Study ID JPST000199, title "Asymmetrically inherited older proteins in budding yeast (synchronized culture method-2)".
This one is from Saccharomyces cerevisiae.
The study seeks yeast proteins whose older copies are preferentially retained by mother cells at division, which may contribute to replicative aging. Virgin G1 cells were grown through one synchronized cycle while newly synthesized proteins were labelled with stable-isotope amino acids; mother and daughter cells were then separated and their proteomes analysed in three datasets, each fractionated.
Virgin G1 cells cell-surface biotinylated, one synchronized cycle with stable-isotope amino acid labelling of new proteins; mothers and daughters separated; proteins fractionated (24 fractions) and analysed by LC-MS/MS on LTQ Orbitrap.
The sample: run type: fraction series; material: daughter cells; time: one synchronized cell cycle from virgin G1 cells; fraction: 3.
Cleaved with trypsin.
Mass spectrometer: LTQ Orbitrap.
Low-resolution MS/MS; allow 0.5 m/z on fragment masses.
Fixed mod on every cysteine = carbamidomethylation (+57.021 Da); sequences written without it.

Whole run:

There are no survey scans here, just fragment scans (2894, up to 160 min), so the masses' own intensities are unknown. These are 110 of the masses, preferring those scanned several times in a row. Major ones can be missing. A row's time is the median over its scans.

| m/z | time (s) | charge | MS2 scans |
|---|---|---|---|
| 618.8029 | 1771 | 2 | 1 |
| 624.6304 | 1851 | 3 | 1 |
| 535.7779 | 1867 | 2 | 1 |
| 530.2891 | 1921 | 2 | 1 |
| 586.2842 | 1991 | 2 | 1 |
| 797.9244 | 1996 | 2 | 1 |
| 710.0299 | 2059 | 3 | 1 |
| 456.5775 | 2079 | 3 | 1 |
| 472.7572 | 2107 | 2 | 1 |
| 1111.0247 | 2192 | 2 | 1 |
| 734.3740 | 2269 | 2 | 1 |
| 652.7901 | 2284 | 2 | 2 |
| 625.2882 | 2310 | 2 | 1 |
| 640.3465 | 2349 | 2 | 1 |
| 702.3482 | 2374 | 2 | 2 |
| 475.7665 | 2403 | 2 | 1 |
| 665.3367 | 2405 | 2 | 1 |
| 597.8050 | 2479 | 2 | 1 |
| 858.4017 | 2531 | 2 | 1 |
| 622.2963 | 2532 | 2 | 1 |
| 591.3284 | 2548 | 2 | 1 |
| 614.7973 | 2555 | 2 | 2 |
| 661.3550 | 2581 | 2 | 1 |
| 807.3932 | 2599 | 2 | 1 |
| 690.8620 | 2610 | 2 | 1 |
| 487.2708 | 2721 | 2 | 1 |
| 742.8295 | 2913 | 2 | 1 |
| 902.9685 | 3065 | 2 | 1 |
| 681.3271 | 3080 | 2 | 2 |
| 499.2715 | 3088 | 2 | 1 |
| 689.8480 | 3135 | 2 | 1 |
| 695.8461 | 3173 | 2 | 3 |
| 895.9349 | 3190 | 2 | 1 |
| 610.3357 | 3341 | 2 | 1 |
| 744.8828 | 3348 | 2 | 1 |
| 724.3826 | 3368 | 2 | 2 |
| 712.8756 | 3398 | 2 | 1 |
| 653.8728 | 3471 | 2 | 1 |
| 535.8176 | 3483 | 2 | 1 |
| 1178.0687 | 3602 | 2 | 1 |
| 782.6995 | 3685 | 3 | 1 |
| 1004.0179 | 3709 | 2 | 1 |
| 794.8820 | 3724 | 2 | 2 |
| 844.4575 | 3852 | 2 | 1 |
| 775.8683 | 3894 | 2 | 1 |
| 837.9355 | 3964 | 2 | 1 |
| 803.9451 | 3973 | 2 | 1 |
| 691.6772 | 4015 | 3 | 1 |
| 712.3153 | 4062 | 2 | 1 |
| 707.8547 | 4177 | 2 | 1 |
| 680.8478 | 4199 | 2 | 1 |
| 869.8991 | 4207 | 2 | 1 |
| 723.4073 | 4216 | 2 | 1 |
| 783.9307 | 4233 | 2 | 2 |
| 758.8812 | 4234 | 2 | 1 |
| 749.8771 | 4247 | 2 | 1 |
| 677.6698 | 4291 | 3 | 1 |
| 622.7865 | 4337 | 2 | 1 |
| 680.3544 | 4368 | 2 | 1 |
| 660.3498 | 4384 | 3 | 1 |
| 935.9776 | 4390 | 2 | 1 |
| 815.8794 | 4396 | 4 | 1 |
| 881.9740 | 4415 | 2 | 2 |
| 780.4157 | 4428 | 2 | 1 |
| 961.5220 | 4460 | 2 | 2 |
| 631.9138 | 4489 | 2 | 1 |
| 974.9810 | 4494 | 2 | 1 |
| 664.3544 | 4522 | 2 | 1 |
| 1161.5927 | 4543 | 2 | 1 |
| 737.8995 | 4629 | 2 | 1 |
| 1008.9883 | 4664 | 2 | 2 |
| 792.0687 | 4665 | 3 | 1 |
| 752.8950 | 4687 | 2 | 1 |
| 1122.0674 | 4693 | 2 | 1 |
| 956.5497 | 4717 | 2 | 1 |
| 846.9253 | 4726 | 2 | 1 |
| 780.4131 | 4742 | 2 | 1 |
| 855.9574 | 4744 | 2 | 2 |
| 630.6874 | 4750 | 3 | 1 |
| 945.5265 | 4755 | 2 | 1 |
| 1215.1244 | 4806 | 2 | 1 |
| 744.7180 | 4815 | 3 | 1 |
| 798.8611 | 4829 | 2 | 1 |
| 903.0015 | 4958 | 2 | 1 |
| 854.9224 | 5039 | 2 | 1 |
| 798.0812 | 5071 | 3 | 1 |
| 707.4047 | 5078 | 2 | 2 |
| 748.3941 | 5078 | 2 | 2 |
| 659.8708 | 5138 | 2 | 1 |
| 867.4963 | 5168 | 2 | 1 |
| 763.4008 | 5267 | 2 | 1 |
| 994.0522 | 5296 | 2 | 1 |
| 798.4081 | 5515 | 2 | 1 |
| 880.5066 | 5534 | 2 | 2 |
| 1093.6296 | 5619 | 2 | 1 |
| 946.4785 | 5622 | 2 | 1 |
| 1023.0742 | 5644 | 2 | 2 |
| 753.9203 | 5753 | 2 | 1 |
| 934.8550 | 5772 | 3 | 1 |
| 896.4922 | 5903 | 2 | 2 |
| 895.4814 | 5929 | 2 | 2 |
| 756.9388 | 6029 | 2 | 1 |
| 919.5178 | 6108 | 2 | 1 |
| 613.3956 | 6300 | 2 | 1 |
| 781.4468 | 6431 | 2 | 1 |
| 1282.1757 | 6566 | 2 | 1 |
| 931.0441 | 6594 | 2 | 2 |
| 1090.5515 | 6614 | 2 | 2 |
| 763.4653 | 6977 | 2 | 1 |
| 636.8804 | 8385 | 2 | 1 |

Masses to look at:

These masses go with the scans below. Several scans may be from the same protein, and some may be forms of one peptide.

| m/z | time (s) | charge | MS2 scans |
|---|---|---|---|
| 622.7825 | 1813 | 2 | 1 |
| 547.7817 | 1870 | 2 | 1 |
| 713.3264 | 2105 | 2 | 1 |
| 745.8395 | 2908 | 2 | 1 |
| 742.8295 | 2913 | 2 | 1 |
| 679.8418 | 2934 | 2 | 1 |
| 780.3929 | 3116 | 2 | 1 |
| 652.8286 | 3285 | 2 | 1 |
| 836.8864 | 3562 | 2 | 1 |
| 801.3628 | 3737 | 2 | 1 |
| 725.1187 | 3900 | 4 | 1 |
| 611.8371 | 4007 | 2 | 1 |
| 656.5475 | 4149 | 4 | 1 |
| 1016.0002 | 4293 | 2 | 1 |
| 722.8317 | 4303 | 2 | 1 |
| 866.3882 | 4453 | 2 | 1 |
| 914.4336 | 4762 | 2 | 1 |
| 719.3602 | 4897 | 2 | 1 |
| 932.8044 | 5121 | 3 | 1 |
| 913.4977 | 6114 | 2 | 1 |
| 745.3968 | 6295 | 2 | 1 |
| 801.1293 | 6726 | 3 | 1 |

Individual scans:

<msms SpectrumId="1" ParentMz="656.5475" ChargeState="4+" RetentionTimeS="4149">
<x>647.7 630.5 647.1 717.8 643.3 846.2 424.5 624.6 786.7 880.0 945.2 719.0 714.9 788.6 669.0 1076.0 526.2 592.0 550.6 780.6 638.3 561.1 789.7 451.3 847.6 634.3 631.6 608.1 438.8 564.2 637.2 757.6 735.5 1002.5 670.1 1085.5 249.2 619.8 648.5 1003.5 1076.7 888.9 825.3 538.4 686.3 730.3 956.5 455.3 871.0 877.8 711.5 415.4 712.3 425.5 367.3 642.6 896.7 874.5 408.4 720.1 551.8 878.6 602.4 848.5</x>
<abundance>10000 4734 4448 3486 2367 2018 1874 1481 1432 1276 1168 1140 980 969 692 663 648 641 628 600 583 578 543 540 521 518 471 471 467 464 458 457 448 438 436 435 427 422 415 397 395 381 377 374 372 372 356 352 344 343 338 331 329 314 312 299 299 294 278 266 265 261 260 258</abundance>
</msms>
Explained peaks: 1076.7: y19^2, 788.6: b14^2
Suggested sequence: CPVDHTMFSSGM(ox)IPPREDTSSQK (confidence 0.70); or CPVDHTM(ox)FSSGMIPPREDTSSQK (confidence 0.15); or other (confidence 0.15)
The doubt is over which residue is modified.
From: Heme-responsive zinc finger transcription factor HAP1 (HAP1, P0CE41)

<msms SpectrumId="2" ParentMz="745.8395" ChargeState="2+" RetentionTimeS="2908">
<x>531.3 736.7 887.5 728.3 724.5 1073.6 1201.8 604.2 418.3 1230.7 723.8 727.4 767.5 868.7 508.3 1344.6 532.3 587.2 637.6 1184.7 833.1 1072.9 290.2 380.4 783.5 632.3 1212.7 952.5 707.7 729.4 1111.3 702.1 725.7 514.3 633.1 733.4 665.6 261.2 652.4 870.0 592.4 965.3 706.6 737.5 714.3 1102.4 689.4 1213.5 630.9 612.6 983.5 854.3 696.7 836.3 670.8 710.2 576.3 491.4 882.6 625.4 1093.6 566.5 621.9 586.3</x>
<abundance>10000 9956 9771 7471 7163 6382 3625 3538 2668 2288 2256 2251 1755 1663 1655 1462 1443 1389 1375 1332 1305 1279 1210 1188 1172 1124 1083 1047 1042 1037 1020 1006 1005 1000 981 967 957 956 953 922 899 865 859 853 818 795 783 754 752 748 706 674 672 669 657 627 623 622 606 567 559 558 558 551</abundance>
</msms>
Explained peaks: 380.4: y3 +LNK(+6), 508.3: y4 +Q, 637.6: y5 +E, 724.5: y6 +S, 887.5: y7 +Y, 1073.6: y8 +W, 1201.8: y9 +Q, 290.2: b2 +CE, 418.3: b3 +Q, 604.2: b4 +W, 767.5: b5 +Y, 854.3: b6 +S, 983.5: b7 +E, 1111.3: b8 +Q, 491.4: y4-NH3, 1184.7: y9-NH3, 586.3: b4-H2O, 587.2: b4-NH3, 836.3: b6-H2O, 965.3: b7-H2O, 1093.6: b8-H2O, 576.3: a4, 736.7: parent-H2O^2
Suggested sequence: CEQWYSEQLNK(+6) (confidence 0.99)
From: Protein GIR2 (GIR2, Q03768)

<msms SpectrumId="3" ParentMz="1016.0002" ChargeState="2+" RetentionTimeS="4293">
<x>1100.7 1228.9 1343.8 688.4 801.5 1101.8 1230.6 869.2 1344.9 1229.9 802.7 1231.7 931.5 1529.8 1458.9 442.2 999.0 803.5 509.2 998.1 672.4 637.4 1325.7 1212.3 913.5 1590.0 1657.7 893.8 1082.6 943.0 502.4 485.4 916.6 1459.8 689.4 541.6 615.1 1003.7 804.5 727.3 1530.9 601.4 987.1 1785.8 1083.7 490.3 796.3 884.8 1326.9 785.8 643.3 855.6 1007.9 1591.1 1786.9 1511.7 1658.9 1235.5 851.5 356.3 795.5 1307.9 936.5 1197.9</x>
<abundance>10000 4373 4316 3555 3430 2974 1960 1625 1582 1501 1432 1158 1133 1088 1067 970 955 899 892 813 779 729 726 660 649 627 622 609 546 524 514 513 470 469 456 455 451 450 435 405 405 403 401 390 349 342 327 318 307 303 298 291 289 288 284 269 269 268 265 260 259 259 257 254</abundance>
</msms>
Explained peaks: 502.4: y4, 601.4: y5 +V, 801.5: y7 +IS, 916.6: y8 +D, 1003.7: y9 +S, 1100.7: y10 +P, 1228.9: y11 +K, 615.1: y11^2, 1343.8: y12 +D, 1458.9: y13 +D, 1590.0: y14 +M, 795.5: y14^2, 869.2: y15^2 +F, 442.2: b3 +FFF, 688.4: b5 +MD, 803.5: b6 +D, 931.5: b7 +K, 1230.6: b10 +PSD, 1529.8: b13 +ISV, 1657.7: b14 +Q, 356.3: y3-H2O, 485.4: y4-NH3, 1082.6: y10-H2O, 913.5: b7-H2O, 1325.7: b11-H2O, 1511.7: b13-H2O, 689.4: b5+i, 802.7: y7+i, 804.5: b6+i, 1101.8: y10+i, 1229.9: y11+i, 1231.7: b10+i, 1344.9: y12+i, 1459.8: y13+i, 1530.9: b13+i, 1591.1: y14+i, 1658.9: b14+i
Suggested sequence: FFFMDDKPSDISVQQVK (confidence 0.99)
From: Endoplasmic reticulum transmembrane helix translocase (SPF1, P39986)

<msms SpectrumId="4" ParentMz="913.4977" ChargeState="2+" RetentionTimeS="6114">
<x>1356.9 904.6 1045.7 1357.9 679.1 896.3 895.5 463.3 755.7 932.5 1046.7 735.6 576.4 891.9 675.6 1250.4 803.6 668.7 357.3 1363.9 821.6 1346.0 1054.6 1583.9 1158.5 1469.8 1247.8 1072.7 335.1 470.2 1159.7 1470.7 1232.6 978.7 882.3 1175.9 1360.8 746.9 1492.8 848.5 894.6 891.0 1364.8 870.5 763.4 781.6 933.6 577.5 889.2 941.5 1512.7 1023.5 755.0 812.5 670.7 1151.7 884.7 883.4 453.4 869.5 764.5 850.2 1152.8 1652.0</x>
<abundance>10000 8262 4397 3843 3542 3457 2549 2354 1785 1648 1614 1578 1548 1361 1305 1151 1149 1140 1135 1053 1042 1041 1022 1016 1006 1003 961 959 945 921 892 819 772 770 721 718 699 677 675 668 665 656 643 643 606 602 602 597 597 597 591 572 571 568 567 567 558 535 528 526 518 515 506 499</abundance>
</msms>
Explained peaks: 335.1: y2 +CR, 463.3: y3 +Q, 576.4: y4 +I, 675.6: y5 +V, 803.6: y6 +Q, 932.5: y7 +E, 1045.7: y8 +L, 1158.5: y9 +I, 1356.9: y11 +PT, 679.1: y11^2, 1469.8: y12 +L, 735.6: y12^2, 357.3: b3 +QDI, 470.2: b4 +L, 668.7: b6 +PT, 781.6: b7 +I, 894.6: b8 +L, 1023.5: b9 +E, 1151.7: b10 +Q, 1363.9: b12 +VI, 1652.0: b14 +QC, 453.4: b4-NH3, 763.4: b7-H2O, 1232.6: b11-H2O, 1346.0: b12-H2O, 904.6: parent-H2O^2, 577.5: y4+i, 933.6: y7+i, 1046.7: y8+i, 1152.8: b10+i, 1357.9: y11+i, 1364.8: b12+i, 1470.7: y12+i
Suggested sequence: QDILPTILEQVIQCR (confidence 0.99)
From: Vacuolar protein sorting-associated protein 35 (VPS35, P34110)

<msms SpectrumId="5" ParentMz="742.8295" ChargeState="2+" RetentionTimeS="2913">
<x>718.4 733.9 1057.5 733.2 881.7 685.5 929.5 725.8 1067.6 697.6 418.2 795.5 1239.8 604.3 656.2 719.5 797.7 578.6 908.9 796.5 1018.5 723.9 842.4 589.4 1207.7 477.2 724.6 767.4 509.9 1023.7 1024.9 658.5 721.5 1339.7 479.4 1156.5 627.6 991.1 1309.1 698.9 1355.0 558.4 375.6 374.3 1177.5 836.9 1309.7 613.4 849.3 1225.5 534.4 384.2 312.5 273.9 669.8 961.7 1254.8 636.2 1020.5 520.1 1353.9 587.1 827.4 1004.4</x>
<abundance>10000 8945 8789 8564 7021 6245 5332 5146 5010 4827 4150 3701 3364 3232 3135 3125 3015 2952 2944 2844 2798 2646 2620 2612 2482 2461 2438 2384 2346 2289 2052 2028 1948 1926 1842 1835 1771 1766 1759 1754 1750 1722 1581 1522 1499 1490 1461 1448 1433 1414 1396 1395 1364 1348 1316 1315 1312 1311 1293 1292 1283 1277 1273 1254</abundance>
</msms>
Compared with scan 2, this peptide measures about 6.02 Da lighter. Shared peaks include scan 2's b3, b4 and b5. Shifted by that mass: that scan's y3 to 374.3, y6 to 718.4, y7 to 881.7, y8 to 1067.6.
Explained peaks: 374.3: y3 +LNK, 718.4: y6 +SEQ, 881.7: y7 +Y, 1067.6: y8 +W, 534.4: y8^2, 418.2: b3 +CEQ, 604.3: b4 +W, 767.4: b5 +Y, 613.4: y5-H2O, 733.9: parent-H2O^2, 719.5: y6+i
Suggested sequence: CEQWYSEQLNK (confidence 0.90)
From: Protein GIR2 (GIR2, Q03768)

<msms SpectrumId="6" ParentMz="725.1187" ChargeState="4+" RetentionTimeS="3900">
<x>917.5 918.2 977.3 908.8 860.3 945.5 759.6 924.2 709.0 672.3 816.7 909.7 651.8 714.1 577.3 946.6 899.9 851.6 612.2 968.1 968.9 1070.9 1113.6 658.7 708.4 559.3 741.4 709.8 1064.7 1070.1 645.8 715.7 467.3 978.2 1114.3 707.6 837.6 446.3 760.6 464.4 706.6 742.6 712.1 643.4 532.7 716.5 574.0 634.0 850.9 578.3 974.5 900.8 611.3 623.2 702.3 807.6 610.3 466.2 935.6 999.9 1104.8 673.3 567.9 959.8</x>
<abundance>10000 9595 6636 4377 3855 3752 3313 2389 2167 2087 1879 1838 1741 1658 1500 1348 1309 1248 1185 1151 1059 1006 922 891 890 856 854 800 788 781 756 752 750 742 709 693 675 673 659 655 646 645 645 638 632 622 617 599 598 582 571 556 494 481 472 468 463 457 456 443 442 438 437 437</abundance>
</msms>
Explained peaks: 837.6: y8, 908.8: y9 +A, 851.6: b8, 1064.7: b10 +GR, 860.3: y17^2 or b16^2, 909.7: y9+i
Suggested sequence: TIFTSADDGRDVNINVLGTANSTTSSIK (confidence 0.60); or other (confidence 0.40)
From: Sister chromatid cohesion protein 2 (SCC2, Q04002), if the peptide is right

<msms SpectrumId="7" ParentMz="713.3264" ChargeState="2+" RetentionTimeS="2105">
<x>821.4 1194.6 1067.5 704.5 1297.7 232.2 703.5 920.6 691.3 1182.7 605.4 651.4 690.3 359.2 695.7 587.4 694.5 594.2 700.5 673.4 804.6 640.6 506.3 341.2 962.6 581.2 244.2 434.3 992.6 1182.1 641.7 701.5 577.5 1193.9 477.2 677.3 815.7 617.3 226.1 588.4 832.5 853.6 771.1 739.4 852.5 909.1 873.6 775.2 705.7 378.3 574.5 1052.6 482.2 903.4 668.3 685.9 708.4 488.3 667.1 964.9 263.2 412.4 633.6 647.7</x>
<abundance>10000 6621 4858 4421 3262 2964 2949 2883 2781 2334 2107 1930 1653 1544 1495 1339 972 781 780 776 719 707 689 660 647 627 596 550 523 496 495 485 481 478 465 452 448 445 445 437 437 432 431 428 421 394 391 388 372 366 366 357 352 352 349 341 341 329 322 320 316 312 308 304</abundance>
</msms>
Explained peaks: 232.2: y2 +GR, 434.3: y4 +SD, 594.2: y5 +C, 651.4: y6 +G, 708.4: y7 +G, 821.4: y8 +I, 920.6: y9 +V, 1067.5: y10 +F, 1182.7: y11 +D, 1297.7: y12 +D, 244.2: b2 +KD, 359.2: b3 +D, 506.3: b4 +F, 605.4: b5 +V, 832.5: b8 +IGG, 992.6: b9 +C, 1194.6: b11 +SD, 690.3: y7-H2O, 691.3: y7-NH3, 903.4: y9-NH3, 226.1: b2-H2O, 341.2: b3-H2O, 488.3: b4-H2O, 587.4: b5-H2O, 700.5: b6-H2O, 704.5: parent-H2O^2
Suggested sequence: KDDFVIGGCSDGR (confidence 0.99)
From: U3 small nucleolar RNA-associated protein 4 (UTP4, Q06679)

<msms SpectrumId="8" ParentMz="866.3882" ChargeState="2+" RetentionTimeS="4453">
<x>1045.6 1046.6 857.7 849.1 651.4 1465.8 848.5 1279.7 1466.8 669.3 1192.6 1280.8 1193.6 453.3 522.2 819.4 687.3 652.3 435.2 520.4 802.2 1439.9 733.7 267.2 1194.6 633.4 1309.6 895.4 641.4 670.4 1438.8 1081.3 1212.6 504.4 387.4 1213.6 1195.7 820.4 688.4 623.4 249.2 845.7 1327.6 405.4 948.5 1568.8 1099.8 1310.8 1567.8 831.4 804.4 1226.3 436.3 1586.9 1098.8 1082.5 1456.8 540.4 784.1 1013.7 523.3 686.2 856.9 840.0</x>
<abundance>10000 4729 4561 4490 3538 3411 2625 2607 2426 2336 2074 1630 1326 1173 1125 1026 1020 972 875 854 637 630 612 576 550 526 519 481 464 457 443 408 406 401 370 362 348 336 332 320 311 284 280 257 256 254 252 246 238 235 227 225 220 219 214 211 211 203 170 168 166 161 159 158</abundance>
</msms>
Explained peaks: 405.4: y3 +EEK, 520.4: y4 +D, 633.4: y5 +I, 819.4: y6 +W, 948.5: y7 +E, 1045.6: y8 +P, 1192.6: y9 +F, 1279.7: y10 +S, 1465.8: y11 +W, 267.2: b2 +EH, 453.3: b3 +W, 540.4: b4 +S, 687.3: b5 +F, 1212.6: b9, 1327.6: b10 +D, 1456.8: b11 +E, 387.4: y3-H2O, 249.2: b2-H2O, 435.2: b3-H2O, 522.2: b4-H2O, 669.3: b5-H2O, 895.4: b7-H2O, 1309.6: b10-H2O, 1438.8: b11-H2O, 1567.8: b12-H2O, 857.7: parent-H2O^2, 436.3: b3-H2O+i, 670.4: b5-H2O+i, 688.4: b5+i, 820.4: y6+i, 1046.6: y8+i, 1193.6: y9+i, 1213.6: b9+i, 1280.8: y10+i, 1466.8: y11+i
Suggested sequence: EHWSFPEWIDEEK (confidence 0.99)
From: Alpha-1,2 mannosyltransferase KTR1 (KTR1, P27810)

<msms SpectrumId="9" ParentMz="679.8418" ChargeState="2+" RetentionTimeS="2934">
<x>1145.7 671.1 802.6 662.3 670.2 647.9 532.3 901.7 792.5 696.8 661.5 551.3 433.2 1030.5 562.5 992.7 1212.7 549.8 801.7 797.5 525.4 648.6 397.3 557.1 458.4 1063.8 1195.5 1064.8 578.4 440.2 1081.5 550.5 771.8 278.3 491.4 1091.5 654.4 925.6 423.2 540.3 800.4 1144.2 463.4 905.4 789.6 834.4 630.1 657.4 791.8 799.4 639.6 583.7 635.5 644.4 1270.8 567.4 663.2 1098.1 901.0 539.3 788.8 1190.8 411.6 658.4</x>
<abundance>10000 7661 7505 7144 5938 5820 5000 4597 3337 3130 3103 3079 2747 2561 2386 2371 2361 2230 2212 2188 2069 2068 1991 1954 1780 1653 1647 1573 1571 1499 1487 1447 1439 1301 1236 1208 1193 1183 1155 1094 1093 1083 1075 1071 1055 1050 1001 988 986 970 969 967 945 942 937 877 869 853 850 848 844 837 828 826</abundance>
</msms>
Explained peaks: 397.3: y3 +LMK(+6), 525.4: y4 +Q, 802.6: y6 +NY, 901.7: y7 +V, 1030.5: y8 +E, 1145.7: y9 +D, 458.4: b4, 834.4: b7 +VNY, 440.2: b4-H2O, 539.3: b5-H2O, 540.3: b5-NH3, 654.4: b6-NH3, 671.1: parent-H2O^2
Suggested sequence: VNDEVNYQLMK(+6) (confidence 0.99)
From: AP-2 complex subunit alpha (APL3, P38065)

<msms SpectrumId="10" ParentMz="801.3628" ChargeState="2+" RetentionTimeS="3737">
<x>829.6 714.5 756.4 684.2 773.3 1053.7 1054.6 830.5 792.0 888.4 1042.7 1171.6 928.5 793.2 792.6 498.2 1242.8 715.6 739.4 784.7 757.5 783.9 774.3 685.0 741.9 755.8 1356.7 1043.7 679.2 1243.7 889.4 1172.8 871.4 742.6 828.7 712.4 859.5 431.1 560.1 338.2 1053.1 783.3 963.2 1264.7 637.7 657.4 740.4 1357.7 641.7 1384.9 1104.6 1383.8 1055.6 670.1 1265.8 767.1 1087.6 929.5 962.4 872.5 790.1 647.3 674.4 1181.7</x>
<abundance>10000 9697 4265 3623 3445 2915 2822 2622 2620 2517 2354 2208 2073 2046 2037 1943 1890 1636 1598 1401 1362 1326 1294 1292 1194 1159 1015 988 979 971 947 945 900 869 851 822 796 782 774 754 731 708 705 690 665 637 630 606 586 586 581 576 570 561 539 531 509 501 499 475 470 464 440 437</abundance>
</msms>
Explained peaks: 714.5: y5, 829.6: y6 +D, 928.5: y7 +V, 1042.7: y8 +N, 1171.6: y9 +E, 1242.8: y10 +A, 1356.7: y11 +N, 679.2: y11^2, 431.1: b4, 560.1: b5 +E, 674.4: b6 +N, 773.3: b7 +V, 888.4: b8 +D, 657.4: b6-NH3, 756.4: b7-NH3, 871.4: b8-NH3, 792.6: parent-H2O^2, 715.6: y5+i, 757.5: b7-NH3+i, 774.3: b7+i, 830.5: y6+i, 872.5: b8-NH3+i, 889.4: b8+i, 929.5: y7+i, 1043.7: y8+i, 1172.8: y9+i, 1243.7: y10+i, 1357.7: y11+i
Suggested sequence: NMNAENVDPLCYR(+6) (confidence 0.99)
From: Activator of stress genes 1 (ASG1, P40467)

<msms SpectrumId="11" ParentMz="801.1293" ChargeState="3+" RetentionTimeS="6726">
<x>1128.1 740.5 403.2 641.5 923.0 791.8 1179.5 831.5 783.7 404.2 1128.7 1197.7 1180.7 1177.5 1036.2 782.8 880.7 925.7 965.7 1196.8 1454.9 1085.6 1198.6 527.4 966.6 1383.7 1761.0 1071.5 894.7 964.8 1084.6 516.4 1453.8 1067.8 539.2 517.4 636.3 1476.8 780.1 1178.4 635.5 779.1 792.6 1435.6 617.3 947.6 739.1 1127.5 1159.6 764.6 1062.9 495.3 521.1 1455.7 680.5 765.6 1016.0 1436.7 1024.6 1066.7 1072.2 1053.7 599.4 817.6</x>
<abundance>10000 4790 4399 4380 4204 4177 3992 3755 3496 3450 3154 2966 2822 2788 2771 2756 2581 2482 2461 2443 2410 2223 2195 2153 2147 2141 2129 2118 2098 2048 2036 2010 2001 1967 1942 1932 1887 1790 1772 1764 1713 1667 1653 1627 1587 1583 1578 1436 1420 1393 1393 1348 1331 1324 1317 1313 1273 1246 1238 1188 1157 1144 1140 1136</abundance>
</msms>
Explained peaks: 764.6: y7, 1016.0: y20^2, 1072.2: y21^2 +I, 1128.7: y22^2 +I, 680.5: b7, 1128.1: b23^2, 521.1: y4 or y16^3
Suggested sequence: SGIIVLPCGAGKTLVGITAACTIK isolated at M+1 (confidence 0.30); or other (confidence 0.70)
From: General transcription and DNA repair factor IIH helicase/translocase subunit XPB/SSL2 (SSL2, Q00578), if the peptide is right

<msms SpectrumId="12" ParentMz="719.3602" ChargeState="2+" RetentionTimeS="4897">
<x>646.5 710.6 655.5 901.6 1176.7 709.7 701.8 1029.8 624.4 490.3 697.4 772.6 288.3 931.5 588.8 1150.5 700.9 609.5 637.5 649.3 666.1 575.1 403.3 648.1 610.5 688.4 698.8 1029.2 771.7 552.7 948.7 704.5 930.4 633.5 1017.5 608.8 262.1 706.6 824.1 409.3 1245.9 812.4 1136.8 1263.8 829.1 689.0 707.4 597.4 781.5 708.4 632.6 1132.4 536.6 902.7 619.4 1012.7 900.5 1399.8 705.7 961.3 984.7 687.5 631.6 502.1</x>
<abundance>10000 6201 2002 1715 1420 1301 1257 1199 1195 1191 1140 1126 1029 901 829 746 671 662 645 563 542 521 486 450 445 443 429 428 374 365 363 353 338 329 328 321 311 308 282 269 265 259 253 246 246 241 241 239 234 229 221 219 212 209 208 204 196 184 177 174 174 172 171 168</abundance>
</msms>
Explained peaks: 609.5: y5, 772.6: y6 +Y, 901.6: y7 +E, 1176.7: y9 +FQ, 588.8: y9^2, 262.1: b2 +FN, 649.3: b5-NH3, 812.4: b6-NH3, 1029.8: y8 or b8, 710.6: parent-H2O^2, 902.7: y7+i
Suggested sequence: FNFQEYLSDIR(+6) (confidence 0.99)
From: Glutathione transferase 3 (GTT3, P39996)

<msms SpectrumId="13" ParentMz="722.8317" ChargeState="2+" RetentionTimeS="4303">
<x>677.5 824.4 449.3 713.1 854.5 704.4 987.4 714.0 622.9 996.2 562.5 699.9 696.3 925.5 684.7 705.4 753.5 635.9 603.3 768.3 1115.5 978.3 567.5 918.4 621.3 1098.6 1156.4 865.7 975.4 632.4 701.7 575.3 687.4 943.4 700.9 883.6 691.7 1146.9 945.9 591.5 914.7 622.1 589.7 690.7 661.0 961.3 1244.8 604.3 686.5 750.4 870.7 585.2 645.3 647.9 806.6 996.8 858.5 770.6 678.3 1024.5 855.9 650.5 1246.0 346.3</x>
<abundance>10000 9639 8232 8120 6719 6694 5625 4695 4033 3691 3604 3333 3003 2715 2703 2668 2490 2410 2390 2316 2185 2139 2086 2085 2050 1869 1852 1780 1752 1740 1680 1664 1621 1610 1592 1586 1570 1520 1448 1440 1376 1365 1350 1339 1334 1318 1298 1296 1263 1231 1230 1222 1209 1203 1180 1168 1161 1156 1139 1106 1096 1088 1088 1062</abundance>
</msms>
Explained peaks: 449.3: y3 +CNR, 562.5: y4 +I, 677.5: y5 +D, 824.4: y6 +F, 987.4: y7 +Y, 1115.5: y8 +Q, 622.9: y9^2 +E, 621.3: b5, 768.3: b6 +F, 1156.4: b9 +DIC, 603.3: b5-H2O, 750.4: b6-H2O, 678.3: y5+i
Suggested sequence: SIEQYFDICNR (confidence 0.99)
From: Protein disulfide isomerase MPD2 (MPD2, Q99316)

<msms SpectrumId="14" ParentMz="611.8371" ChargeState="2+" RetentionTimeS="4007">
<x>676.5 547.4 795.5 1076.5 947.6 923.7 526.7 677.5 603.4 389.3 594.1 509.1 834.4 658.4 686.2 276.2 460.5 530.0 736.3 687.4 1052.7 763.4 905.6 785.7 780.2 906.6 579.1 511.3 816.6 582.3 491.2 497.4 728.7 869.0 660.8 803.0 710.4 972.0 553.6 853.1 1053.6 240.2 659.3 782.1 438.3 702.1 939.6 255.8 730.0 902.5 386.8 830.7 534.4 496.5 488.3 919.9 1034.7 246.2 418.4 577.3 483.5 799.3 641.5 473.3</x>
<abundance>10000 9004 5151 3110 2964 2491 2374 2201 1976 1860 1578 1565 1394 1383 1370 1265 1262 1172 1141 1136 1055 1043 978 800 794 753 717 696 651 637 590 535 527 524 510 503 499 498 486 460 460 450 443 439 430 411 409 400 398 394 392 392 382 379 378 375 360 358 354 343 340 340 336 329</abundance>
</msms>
Explained peaks: none made
Suggested sequence: no reliable match

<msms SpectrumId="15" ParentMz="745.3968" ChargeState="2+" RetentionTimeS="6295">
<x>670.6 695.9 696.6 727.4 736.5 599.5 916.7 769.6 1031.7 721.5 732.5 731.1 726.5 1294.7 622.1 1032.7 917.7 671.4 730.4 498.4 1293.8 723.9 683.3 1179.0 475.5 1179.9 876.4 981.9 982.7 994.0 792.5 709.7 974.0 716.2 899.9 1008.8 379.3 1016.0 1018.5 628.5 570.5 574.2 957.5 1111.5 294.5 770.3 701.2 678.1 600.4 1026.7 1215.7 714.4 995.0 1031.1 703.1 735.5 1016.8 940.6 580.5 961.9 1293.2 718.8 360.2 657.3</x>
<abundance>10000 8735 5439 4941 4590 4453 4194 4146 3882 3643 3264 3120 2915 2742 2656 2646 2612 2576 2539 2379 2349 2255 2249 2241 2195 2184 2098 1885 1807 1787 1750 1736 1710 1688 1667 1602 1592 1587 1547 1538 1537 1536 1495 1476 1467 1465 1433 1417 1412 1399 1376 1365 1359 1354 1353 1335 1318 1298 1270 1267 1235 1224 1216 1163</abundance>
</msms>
Explained peaks: 498.4: y4, 599.5: y5 +T, 670.6: y6 +A, 769.6: y7 +V, 916.7: y8 +F, 1031.7: y9 +D, 1293.8: y11 +DF, 695.9: y12^2 +P, 721.5: b6, 736.5: parent-H2O^2, 600.4: y5+i, 917.7: y8+i, 1032.7: y9+i
Suggested sequence: VPDFDFVATLFGR(+6) (confidence 0.99)
From: Tricalbin-1 (TCB1, Q12466)

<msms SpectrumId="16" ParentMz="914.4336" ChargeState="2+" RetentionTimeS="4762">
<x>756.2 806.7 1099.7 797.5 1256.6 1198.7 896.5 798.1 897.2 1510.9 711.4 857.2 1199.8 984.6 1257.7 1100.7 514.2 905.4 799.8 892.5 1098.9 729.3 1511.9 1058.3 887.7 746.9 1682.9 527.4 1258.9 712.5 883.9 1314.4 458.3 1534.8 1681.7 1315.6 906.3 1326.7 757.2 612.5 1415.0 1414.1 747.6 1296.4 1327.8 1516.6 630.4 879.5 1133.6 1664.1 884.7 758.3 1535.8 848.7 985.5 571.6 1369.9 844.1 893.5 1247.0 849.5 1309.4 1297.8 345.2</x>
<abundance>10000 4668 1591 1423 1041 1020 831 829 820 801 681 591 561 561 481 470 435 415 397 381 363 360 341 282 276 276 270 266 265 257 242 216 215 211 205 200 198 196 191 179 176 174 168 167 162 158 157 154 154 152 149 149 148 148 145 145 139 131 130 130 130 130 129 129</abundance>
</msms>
Explained peaks: 514.2: y4, 984.6: y7 +CFY, 1099.7: y8 +D, 1198.7: y9 +V, 1510.9: y12 +PSQ, 756.2: y12^2, 806.7: y13^2 +T, 729.3: b7, 1314.4: b11, 746.9: y12-H2O^2, 797.5: y13-H2O^2, 711.4: b7-H2O, 905.4: parent-H2O^2, 985.5: y7+i, 1100.7: y8+i, 1199.8: y9+i, 1511.9: y12+i
Suggested sequence: SETPSQVDCFYTLFK(+6) (confidence 0.99)
From: Ubiquitin carboxyl-terminal hydrolase 2 (UBP2, Q01476)

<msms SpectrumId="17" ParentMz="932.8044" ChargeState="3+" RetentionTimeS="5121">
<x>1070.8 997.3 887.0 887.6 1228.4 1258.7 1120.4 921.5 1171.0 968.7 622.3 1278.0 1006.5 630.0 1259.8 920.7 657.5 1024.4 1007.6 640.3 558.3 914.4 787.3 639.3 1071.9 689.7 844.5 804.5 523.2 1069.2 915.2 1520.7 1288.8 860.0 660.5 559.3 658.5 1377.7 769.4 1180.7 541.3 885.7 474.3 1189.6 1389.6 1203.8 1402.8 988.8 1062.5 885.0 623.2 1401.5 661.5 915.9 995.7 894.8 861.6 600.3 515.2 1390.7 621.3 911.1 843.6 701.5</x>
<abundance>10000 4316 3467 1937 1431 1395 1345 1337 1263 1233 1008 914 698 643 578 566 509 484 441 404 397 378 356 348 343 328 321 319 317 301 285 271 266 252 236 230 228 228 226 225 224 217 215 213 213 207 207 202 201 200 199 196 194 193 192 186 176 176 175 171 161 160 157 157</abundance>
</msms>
Explained peaks: 1377.7: y12, 887.0: y17^2, 968.7: y18^2 +Y, 997.3: y19^2 +G, 1070.8: y20^2 +F, 1120.4: y21^2 +V, 1171.0: y22^2 +T, 1228.4: y23^2 +D, 1278.0: y24^2 +V, 558.3: b5, 657.5: b6 +V, 804.5: b7 +F, 1024.4: b9 +GY, 541.3: b5-NH3, 639.3: b6-H2O, 787.3: b7-NH3, 844.5: b8-NH3, 1006.5: b9-H2O, 658.5: b6+i
Suggested sequence: QNVDTVFGYPGGAILPVYDAIHNSDK(+6) (confidence 0.90)
From: Acetolactate synthase catalytic subunit, mitochondrial (ILV2, P07342)

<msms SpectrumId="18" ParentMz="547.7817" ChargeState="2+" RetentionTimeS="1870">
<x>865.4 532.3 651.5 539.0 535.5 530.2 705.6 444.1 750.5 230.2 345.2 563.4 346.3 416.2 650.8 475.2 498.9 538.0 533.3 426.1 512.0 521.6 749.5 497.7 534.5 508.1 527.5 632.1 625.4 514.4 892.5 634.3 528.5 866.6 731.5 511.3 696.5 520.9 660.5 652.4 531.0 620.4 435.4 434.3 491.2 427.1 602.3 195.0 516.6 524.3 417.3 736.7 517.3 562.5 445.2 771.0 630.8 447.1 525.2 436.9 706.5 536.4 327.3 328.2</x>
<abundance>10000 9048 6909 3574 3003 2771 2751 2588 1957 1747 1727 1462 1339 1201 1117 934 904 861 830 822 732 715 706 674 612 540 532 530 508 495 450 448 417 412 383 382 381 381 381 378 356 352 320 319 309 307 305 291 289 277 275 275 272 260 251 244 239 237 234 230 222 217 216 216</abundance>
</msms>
Explained peaks: 651.5: y6, 750.5: y7 +V, 865.4: y8 +D, 230.2: b2 +TQ, 345.2: b3 +D, 327.3: b3-H2O, 328.2: b3-NH3, 416.2: a4, 539.0: parent-H2O^2, 652.4: y6+i, 866.6: y8+i
Suggested sequence: TQDVLGENGR(+6) (confidence 0.99)
From: Small ribosomal subunit protein uS3 (RPS3, P05750)

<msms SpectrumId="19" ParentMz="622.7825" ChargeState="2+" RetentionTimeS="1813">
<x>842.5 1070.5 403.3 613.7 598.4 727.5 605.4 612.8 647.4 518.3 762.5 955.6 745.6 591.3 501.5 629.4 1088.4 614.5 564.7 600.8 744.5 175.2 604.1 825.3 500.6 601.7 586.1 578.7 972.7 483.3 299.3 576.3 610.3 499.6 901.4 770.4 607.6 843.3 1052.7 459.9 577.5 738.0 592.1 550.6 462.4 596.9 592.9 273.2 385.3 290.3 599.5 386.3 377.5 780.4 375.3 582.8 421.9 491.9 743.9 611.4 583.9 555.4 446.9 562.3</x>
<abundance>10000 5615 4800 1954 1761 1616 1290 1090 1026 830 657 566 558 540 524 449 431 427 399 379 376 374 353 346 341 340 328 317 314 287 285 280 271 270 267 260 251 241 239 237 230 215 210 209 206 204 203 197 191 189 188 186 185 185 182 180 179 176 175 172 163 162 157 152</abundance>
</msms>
Explained peaks: 175.2: y1 +R, 290.3: y2 +D, 403.3: y3 +I, 518.3: y4 +D, 647.4: y5 +E, 762.5: y6 +D, 459.9: y7^2 +R, 483.3: b3 +YYR, 598.4: b4 +D, 727.5: b5 +E, 842.5: b6 +D, 955.6: b7 +I, 1070.5: b8 +D, 501.5: y4-NH3, 629.4: y5-H2O, 744.5: y6-H2O, 825.3: b6-NH3, 299.3: a2, 613.7: parent-H2O^2, 599.5: b4+i
Suggested sequence: YYRDEDIDR (confidence 0.99)
From: Rhomboid-type serine protease 2 (RBD2, Q12270)

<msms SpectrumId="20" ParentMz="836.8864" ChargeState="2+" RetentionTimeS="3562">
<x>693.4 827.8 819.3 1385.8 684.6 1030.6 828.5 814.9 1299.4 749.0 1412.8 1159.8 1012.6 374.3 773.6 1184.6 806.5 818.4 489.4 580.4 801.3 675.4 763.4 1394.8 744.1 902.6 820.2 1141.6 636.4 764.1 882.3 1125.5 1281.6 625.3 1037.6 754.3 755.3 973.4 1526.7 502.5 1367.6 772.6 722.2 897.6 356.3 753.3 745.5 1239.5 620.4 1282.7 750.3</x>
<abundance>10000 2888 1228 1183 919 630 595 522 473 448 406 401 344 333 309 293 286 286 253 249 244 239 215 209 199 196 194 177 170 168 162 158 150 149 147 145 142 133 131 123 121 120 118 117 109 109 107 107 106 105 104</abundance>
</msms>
Explained peaks: 374.3: y3 +INK, 489.4: y4 +D, 773.6: y6 +HF, 1030.6: y9 +GAE, 1159.8: y10 +E, 580.4: y10^2, 1385.8: y12 +PE, 693.4: y12^2, 1184.6: b10, 1299.4: b11 +D, 1412.8: b12 +I, 1012.6: y9-H2O, 684.6: y12-H2O^2, 1394.8: b12-H2O, 827.8: parent-H2O^2
Suggested sequence: WTPEEGAEHFDINK (confidence 0.99)
From: PAB1-binding protein 1 (PBP1, P53297)

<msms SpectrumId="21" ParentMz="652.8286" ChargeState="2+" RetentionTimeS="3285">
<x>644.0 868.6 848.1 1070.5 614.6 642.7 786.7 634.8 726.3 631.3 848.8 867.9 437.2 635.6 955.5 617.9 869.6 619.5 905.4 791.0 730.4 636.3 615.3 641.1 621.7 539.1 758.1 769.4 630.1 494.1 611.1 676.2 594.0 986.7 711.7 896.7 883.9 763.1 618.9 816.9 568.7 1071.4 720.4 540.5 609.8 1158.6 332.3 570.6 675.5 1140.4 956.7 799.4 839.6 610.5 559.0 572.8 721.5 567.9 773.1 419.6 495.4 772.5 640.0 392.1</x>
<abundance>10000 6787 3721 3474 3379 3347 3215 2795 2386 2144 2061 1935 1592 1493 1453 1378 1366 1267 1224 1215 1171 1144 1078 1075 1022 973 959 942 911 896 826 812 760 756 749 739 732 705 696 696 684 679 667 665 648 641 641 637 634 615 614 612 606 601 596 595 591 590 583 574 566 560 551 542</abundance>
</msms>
Explained peaks: 495.4: y4, 642.7: y5 +F, 868.6: y7 +PE, 955.5: y8 +S, 1070.5: y9 +D, 437.2: b4, 332.3: b3-H2O, 644.0: parent-H2O^2, 869.6: y7+i, 956.7: y8+i, 1071.4: y9+i
Suggested sequence: FSDSPEFQTLK(+6) (confidence 0.99)
From: Syntaxin PEP12 (PEP12, P32854)

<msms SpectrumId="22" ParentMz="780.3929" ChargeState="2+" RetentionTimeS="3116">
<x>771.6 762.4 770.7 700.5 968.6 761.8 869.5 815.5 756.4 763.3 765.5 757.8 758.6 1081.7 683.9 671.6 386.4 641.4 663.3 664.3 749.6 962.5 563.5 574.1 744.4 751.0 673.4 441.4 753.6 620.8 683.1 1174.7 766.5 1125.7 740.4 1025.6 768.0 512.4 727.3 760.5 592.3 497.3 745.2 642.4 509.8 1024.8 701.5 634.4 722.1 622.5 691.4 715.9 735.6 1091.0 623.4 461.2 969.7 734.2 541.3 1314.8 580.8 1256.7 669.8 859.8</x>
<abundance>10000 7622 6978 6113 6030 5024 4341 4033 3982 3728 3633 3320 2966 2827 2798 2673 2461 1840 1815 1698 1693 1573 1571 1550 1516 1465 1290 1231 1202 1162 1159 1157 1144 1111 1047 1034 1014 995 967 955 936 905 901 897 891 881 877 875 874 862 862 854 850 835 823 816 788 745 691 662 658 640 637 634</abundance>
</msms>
Explained peaks: 441.4: y3 +HER, 512.4: y4 +A, 641.4: y5 +E, 756.4: y6 +D, 869.5: y7 +I, 968.6: y8 +V, 1081.7: y9 +I, 541.3: y9^2, 634.4: y11^2 +SV, 715.9: y12^2 +Y, 592.3: b5, 691.4: b6 +V, 1256.7: b11, 461.2: b4-H2O, 673.4: b6-H2O, 771.6: parent-H2O^2, 642.4: y5+i, 969.7: y8+i
Suggested sequence: EYSVIVIDEAHER (confidence 0.99)
From: Probable ATP-dependent RNA helicase DHR2 (DHR2, P36009)

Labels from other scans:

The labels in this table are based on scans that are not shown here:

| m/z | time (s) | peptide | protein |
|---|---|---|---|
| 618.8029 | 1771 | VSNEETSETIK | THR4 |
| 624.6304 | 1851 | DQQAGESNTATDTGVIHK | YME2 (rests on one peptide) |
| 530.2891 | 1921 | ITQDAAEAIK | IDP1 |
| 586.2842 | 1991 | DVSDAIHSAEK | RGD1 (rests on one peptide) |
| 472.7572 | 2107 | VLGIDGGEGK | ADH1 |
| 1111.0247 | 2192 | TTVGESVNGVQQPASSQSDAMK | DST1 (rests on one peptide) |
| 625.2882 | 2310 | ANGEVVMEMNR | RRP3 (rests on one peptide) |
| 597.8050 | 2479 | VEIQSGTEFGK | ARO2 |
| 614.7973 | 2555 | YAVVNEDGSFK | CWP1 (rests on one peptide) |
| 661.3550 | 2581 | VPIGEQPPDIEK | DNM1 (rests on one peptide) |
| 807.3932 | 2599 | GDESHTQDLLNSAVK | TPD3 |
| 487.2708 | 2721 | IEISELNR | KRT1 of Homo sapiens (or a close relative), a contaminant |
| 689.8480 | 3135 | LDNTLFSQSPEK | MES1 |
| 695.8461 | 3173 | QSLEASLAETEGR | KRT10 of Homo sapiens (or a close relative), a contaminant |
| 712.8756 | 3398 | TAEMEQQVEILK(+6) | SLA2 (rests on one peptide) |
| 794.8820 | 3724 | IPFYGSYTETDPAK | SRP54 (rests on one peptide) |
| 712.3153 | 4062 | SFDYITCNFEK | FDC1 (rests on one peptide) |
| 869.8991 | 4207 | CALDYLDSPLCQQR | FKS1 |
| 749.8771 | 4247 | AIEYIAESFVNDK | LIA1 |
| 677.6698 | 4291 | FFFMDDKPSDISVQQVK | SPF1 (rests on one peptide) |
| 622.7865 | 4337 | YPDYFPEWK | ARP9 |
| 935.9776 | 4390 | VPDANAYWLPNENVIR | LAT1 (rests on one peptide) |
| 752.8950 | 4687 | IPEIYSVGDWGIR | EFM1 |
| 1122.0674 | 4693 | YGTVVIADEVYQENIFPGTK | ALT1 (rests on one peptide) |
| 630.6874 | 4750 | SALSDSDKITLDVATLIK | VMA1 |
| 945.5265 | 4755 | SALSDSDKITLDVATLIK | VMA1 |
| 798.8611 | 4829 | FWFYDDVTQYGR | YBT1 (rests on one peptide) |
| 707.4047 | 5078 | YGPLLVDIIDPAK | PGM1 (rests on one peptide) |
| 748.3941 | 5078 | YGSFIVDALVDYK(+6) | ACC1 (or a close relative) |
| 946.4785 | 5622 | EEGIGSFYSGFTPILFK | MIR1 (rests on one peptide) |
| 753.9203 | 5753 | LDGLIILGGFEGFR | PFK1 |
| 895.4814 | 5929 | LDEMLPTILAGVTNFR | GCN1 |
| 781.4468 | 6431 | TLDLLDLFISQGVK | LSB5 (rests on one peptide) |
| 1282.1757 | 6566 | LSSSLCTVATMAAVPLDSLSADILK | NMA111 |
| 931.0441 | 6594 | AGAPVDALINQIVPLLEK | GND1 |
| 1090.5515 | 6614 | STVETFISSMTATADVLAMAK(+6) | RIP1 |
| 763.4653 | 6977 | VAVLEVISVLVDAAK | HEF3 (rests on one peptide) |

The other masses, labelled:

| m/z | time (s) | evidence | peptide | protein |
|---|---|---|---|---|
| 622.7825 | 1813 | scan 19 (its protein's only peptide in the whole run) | YYRDEDIDR | RBD2 (rests on one peptide) |
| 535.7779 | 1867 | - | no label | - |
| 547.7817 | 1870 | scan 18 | TQDVLGENGR(+6) | RPS3 |
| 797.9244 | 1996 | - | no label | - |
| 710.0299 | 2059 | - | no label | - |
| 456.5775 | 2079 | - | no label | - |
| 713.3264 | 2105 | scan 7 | KDDFVIGGCSDGR | UTP4 |
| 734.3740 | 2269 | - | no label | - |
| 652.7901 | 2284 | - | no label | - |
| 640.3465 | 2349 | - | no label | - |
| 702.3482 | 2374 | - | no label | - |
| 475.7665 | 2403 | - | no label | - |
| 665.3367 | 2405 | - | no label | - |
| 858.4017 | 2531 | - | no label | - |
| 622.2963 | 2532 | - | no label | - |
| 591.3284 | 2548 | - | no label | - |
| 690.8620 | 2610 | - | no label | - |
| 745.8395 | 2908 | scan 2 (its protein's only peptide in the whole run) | CEQWYSEQLNK(+6) | GIR2 (rests on one peptide) |
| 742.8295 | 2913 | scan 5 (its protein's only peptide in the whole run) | CEQWYSEQLNK | GIR2 (rests on one peptide) |
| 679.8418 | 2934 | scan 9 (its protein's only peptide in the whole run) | VNDEVNYQLMK(+6) | APL3 (rests on one peptide) |
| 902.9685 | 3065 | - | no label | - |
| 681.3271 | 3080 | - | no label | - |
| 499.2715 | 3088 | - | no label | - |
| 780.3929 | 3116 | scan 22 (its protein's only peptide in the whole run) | EYSVIVIDEAHER | DHR2 (rests on one peptide) |
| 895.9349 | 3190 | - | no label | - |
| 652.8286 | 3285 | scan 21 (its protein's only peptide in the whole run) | FSDSPEFQTLK(+6) | PEP12 (rests on one peptide) |
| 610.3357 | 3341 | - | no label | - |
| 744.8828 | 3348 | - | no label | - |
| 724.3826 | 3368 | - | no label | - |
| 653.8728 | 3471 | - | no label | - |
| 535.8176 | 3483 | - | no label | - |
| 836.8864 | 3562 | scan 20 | WTPEEGAEHFDINK | PBP1 |
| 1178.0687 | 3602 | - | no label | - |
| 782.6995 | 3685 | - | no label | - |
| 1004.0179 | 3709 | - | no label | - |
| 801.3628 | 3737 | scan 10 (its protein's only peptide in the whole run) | NMNAENVDPLCYR(+6) | ASG1 (rests on one peptide) |
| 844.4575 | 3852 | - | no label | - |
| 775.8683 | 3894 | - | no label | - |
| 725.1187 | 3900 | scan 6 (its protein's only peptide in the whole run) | TIFTSADDGRDVNINVLGTANSTTSSIK (uncertain) | SCC2, if the peptide is right (rests on one peptide) |
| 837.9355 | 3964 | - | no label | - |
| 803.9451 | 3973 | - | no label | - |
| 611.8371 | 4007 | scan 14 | no label | - |
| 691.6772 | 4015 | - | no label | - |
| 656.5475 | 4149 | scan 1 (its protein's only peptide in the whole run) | CPVDHTMFSSGM(ox)IPPREDTSSQK (site uncertain) | HAP1 (rests on one peptide) |
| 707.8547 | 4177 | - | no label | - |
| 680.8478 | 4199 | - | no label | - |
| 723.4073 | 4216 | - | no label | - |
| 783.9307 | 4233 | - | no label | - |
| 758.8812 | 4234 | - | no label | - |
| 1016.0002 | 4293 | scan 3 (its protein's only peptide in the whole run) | FFFMDDKPSDISVQQVK | SPF1 (rests on one peptide) |
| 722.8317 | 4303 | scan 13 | SIEQYFDICNR | MPD2 |
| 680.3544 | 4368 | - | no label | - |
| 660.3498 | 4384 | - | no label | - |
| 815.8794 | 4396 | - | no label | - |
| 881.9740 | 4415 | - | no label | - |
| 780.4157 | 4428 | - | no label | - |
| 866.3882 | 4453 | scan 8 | EHWSFPEWIDEEK | KTR1 |
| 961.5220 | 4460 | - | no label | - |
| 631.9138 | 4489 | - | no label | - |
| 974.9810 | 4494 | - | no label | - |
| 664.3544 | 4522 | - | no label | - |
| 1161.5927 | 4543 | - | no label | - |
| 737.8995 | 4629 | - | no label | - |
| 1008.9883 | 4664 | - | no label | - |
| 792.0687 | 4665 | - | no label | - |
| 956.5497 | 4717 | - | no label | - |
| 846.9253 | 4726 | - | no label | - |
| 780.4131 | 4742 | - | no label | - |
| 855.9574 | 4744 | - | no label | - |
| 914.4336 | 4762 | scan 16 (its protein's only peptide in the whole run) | SETPSQVDCFYTLFK(+6) | UBP2 (rests on one peptide) |
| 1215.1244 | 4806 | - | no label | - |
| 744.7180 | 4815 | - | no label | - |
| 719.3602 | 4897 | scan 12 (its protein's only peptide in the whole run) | FNFQEYLSDIR(+6) | GTT3 (rests on one peptide) |
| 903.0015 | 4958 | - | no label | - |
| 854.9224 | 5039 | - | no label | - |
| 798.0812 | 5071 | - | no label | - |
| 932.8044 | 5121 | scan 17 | QNVDTVFGYPGGAILPVYDAIHNSDK(+6) | ILV2 |
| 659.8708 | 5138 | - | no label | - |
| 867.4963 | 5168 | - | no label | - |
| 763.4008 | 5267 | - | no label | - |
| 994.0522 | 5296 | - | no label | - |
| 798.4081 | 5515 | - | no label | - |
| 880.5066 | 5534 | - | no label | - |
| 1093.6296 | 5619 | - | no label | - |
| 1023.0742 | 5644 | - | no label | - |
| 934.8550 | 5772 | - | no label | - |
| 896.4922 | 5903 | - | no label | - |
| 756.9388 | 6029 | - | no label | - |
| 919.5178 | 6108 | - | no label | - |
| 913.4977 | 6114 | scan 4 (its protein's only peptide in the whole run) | QDILPTILEQVIQCR | VPS35 (rests on one peptide) |
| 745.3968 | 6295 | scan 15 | VPDFDFVATLFGR(+6) | TCB1 |
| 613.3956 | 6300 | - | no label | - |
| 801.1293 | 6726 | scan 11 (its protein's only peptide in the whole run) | SGIIVLPCGAGKTLVGITAACTIK isolated at M+1 (only a guess) | SSL2, if the peptide is right (rests on one peptide) |
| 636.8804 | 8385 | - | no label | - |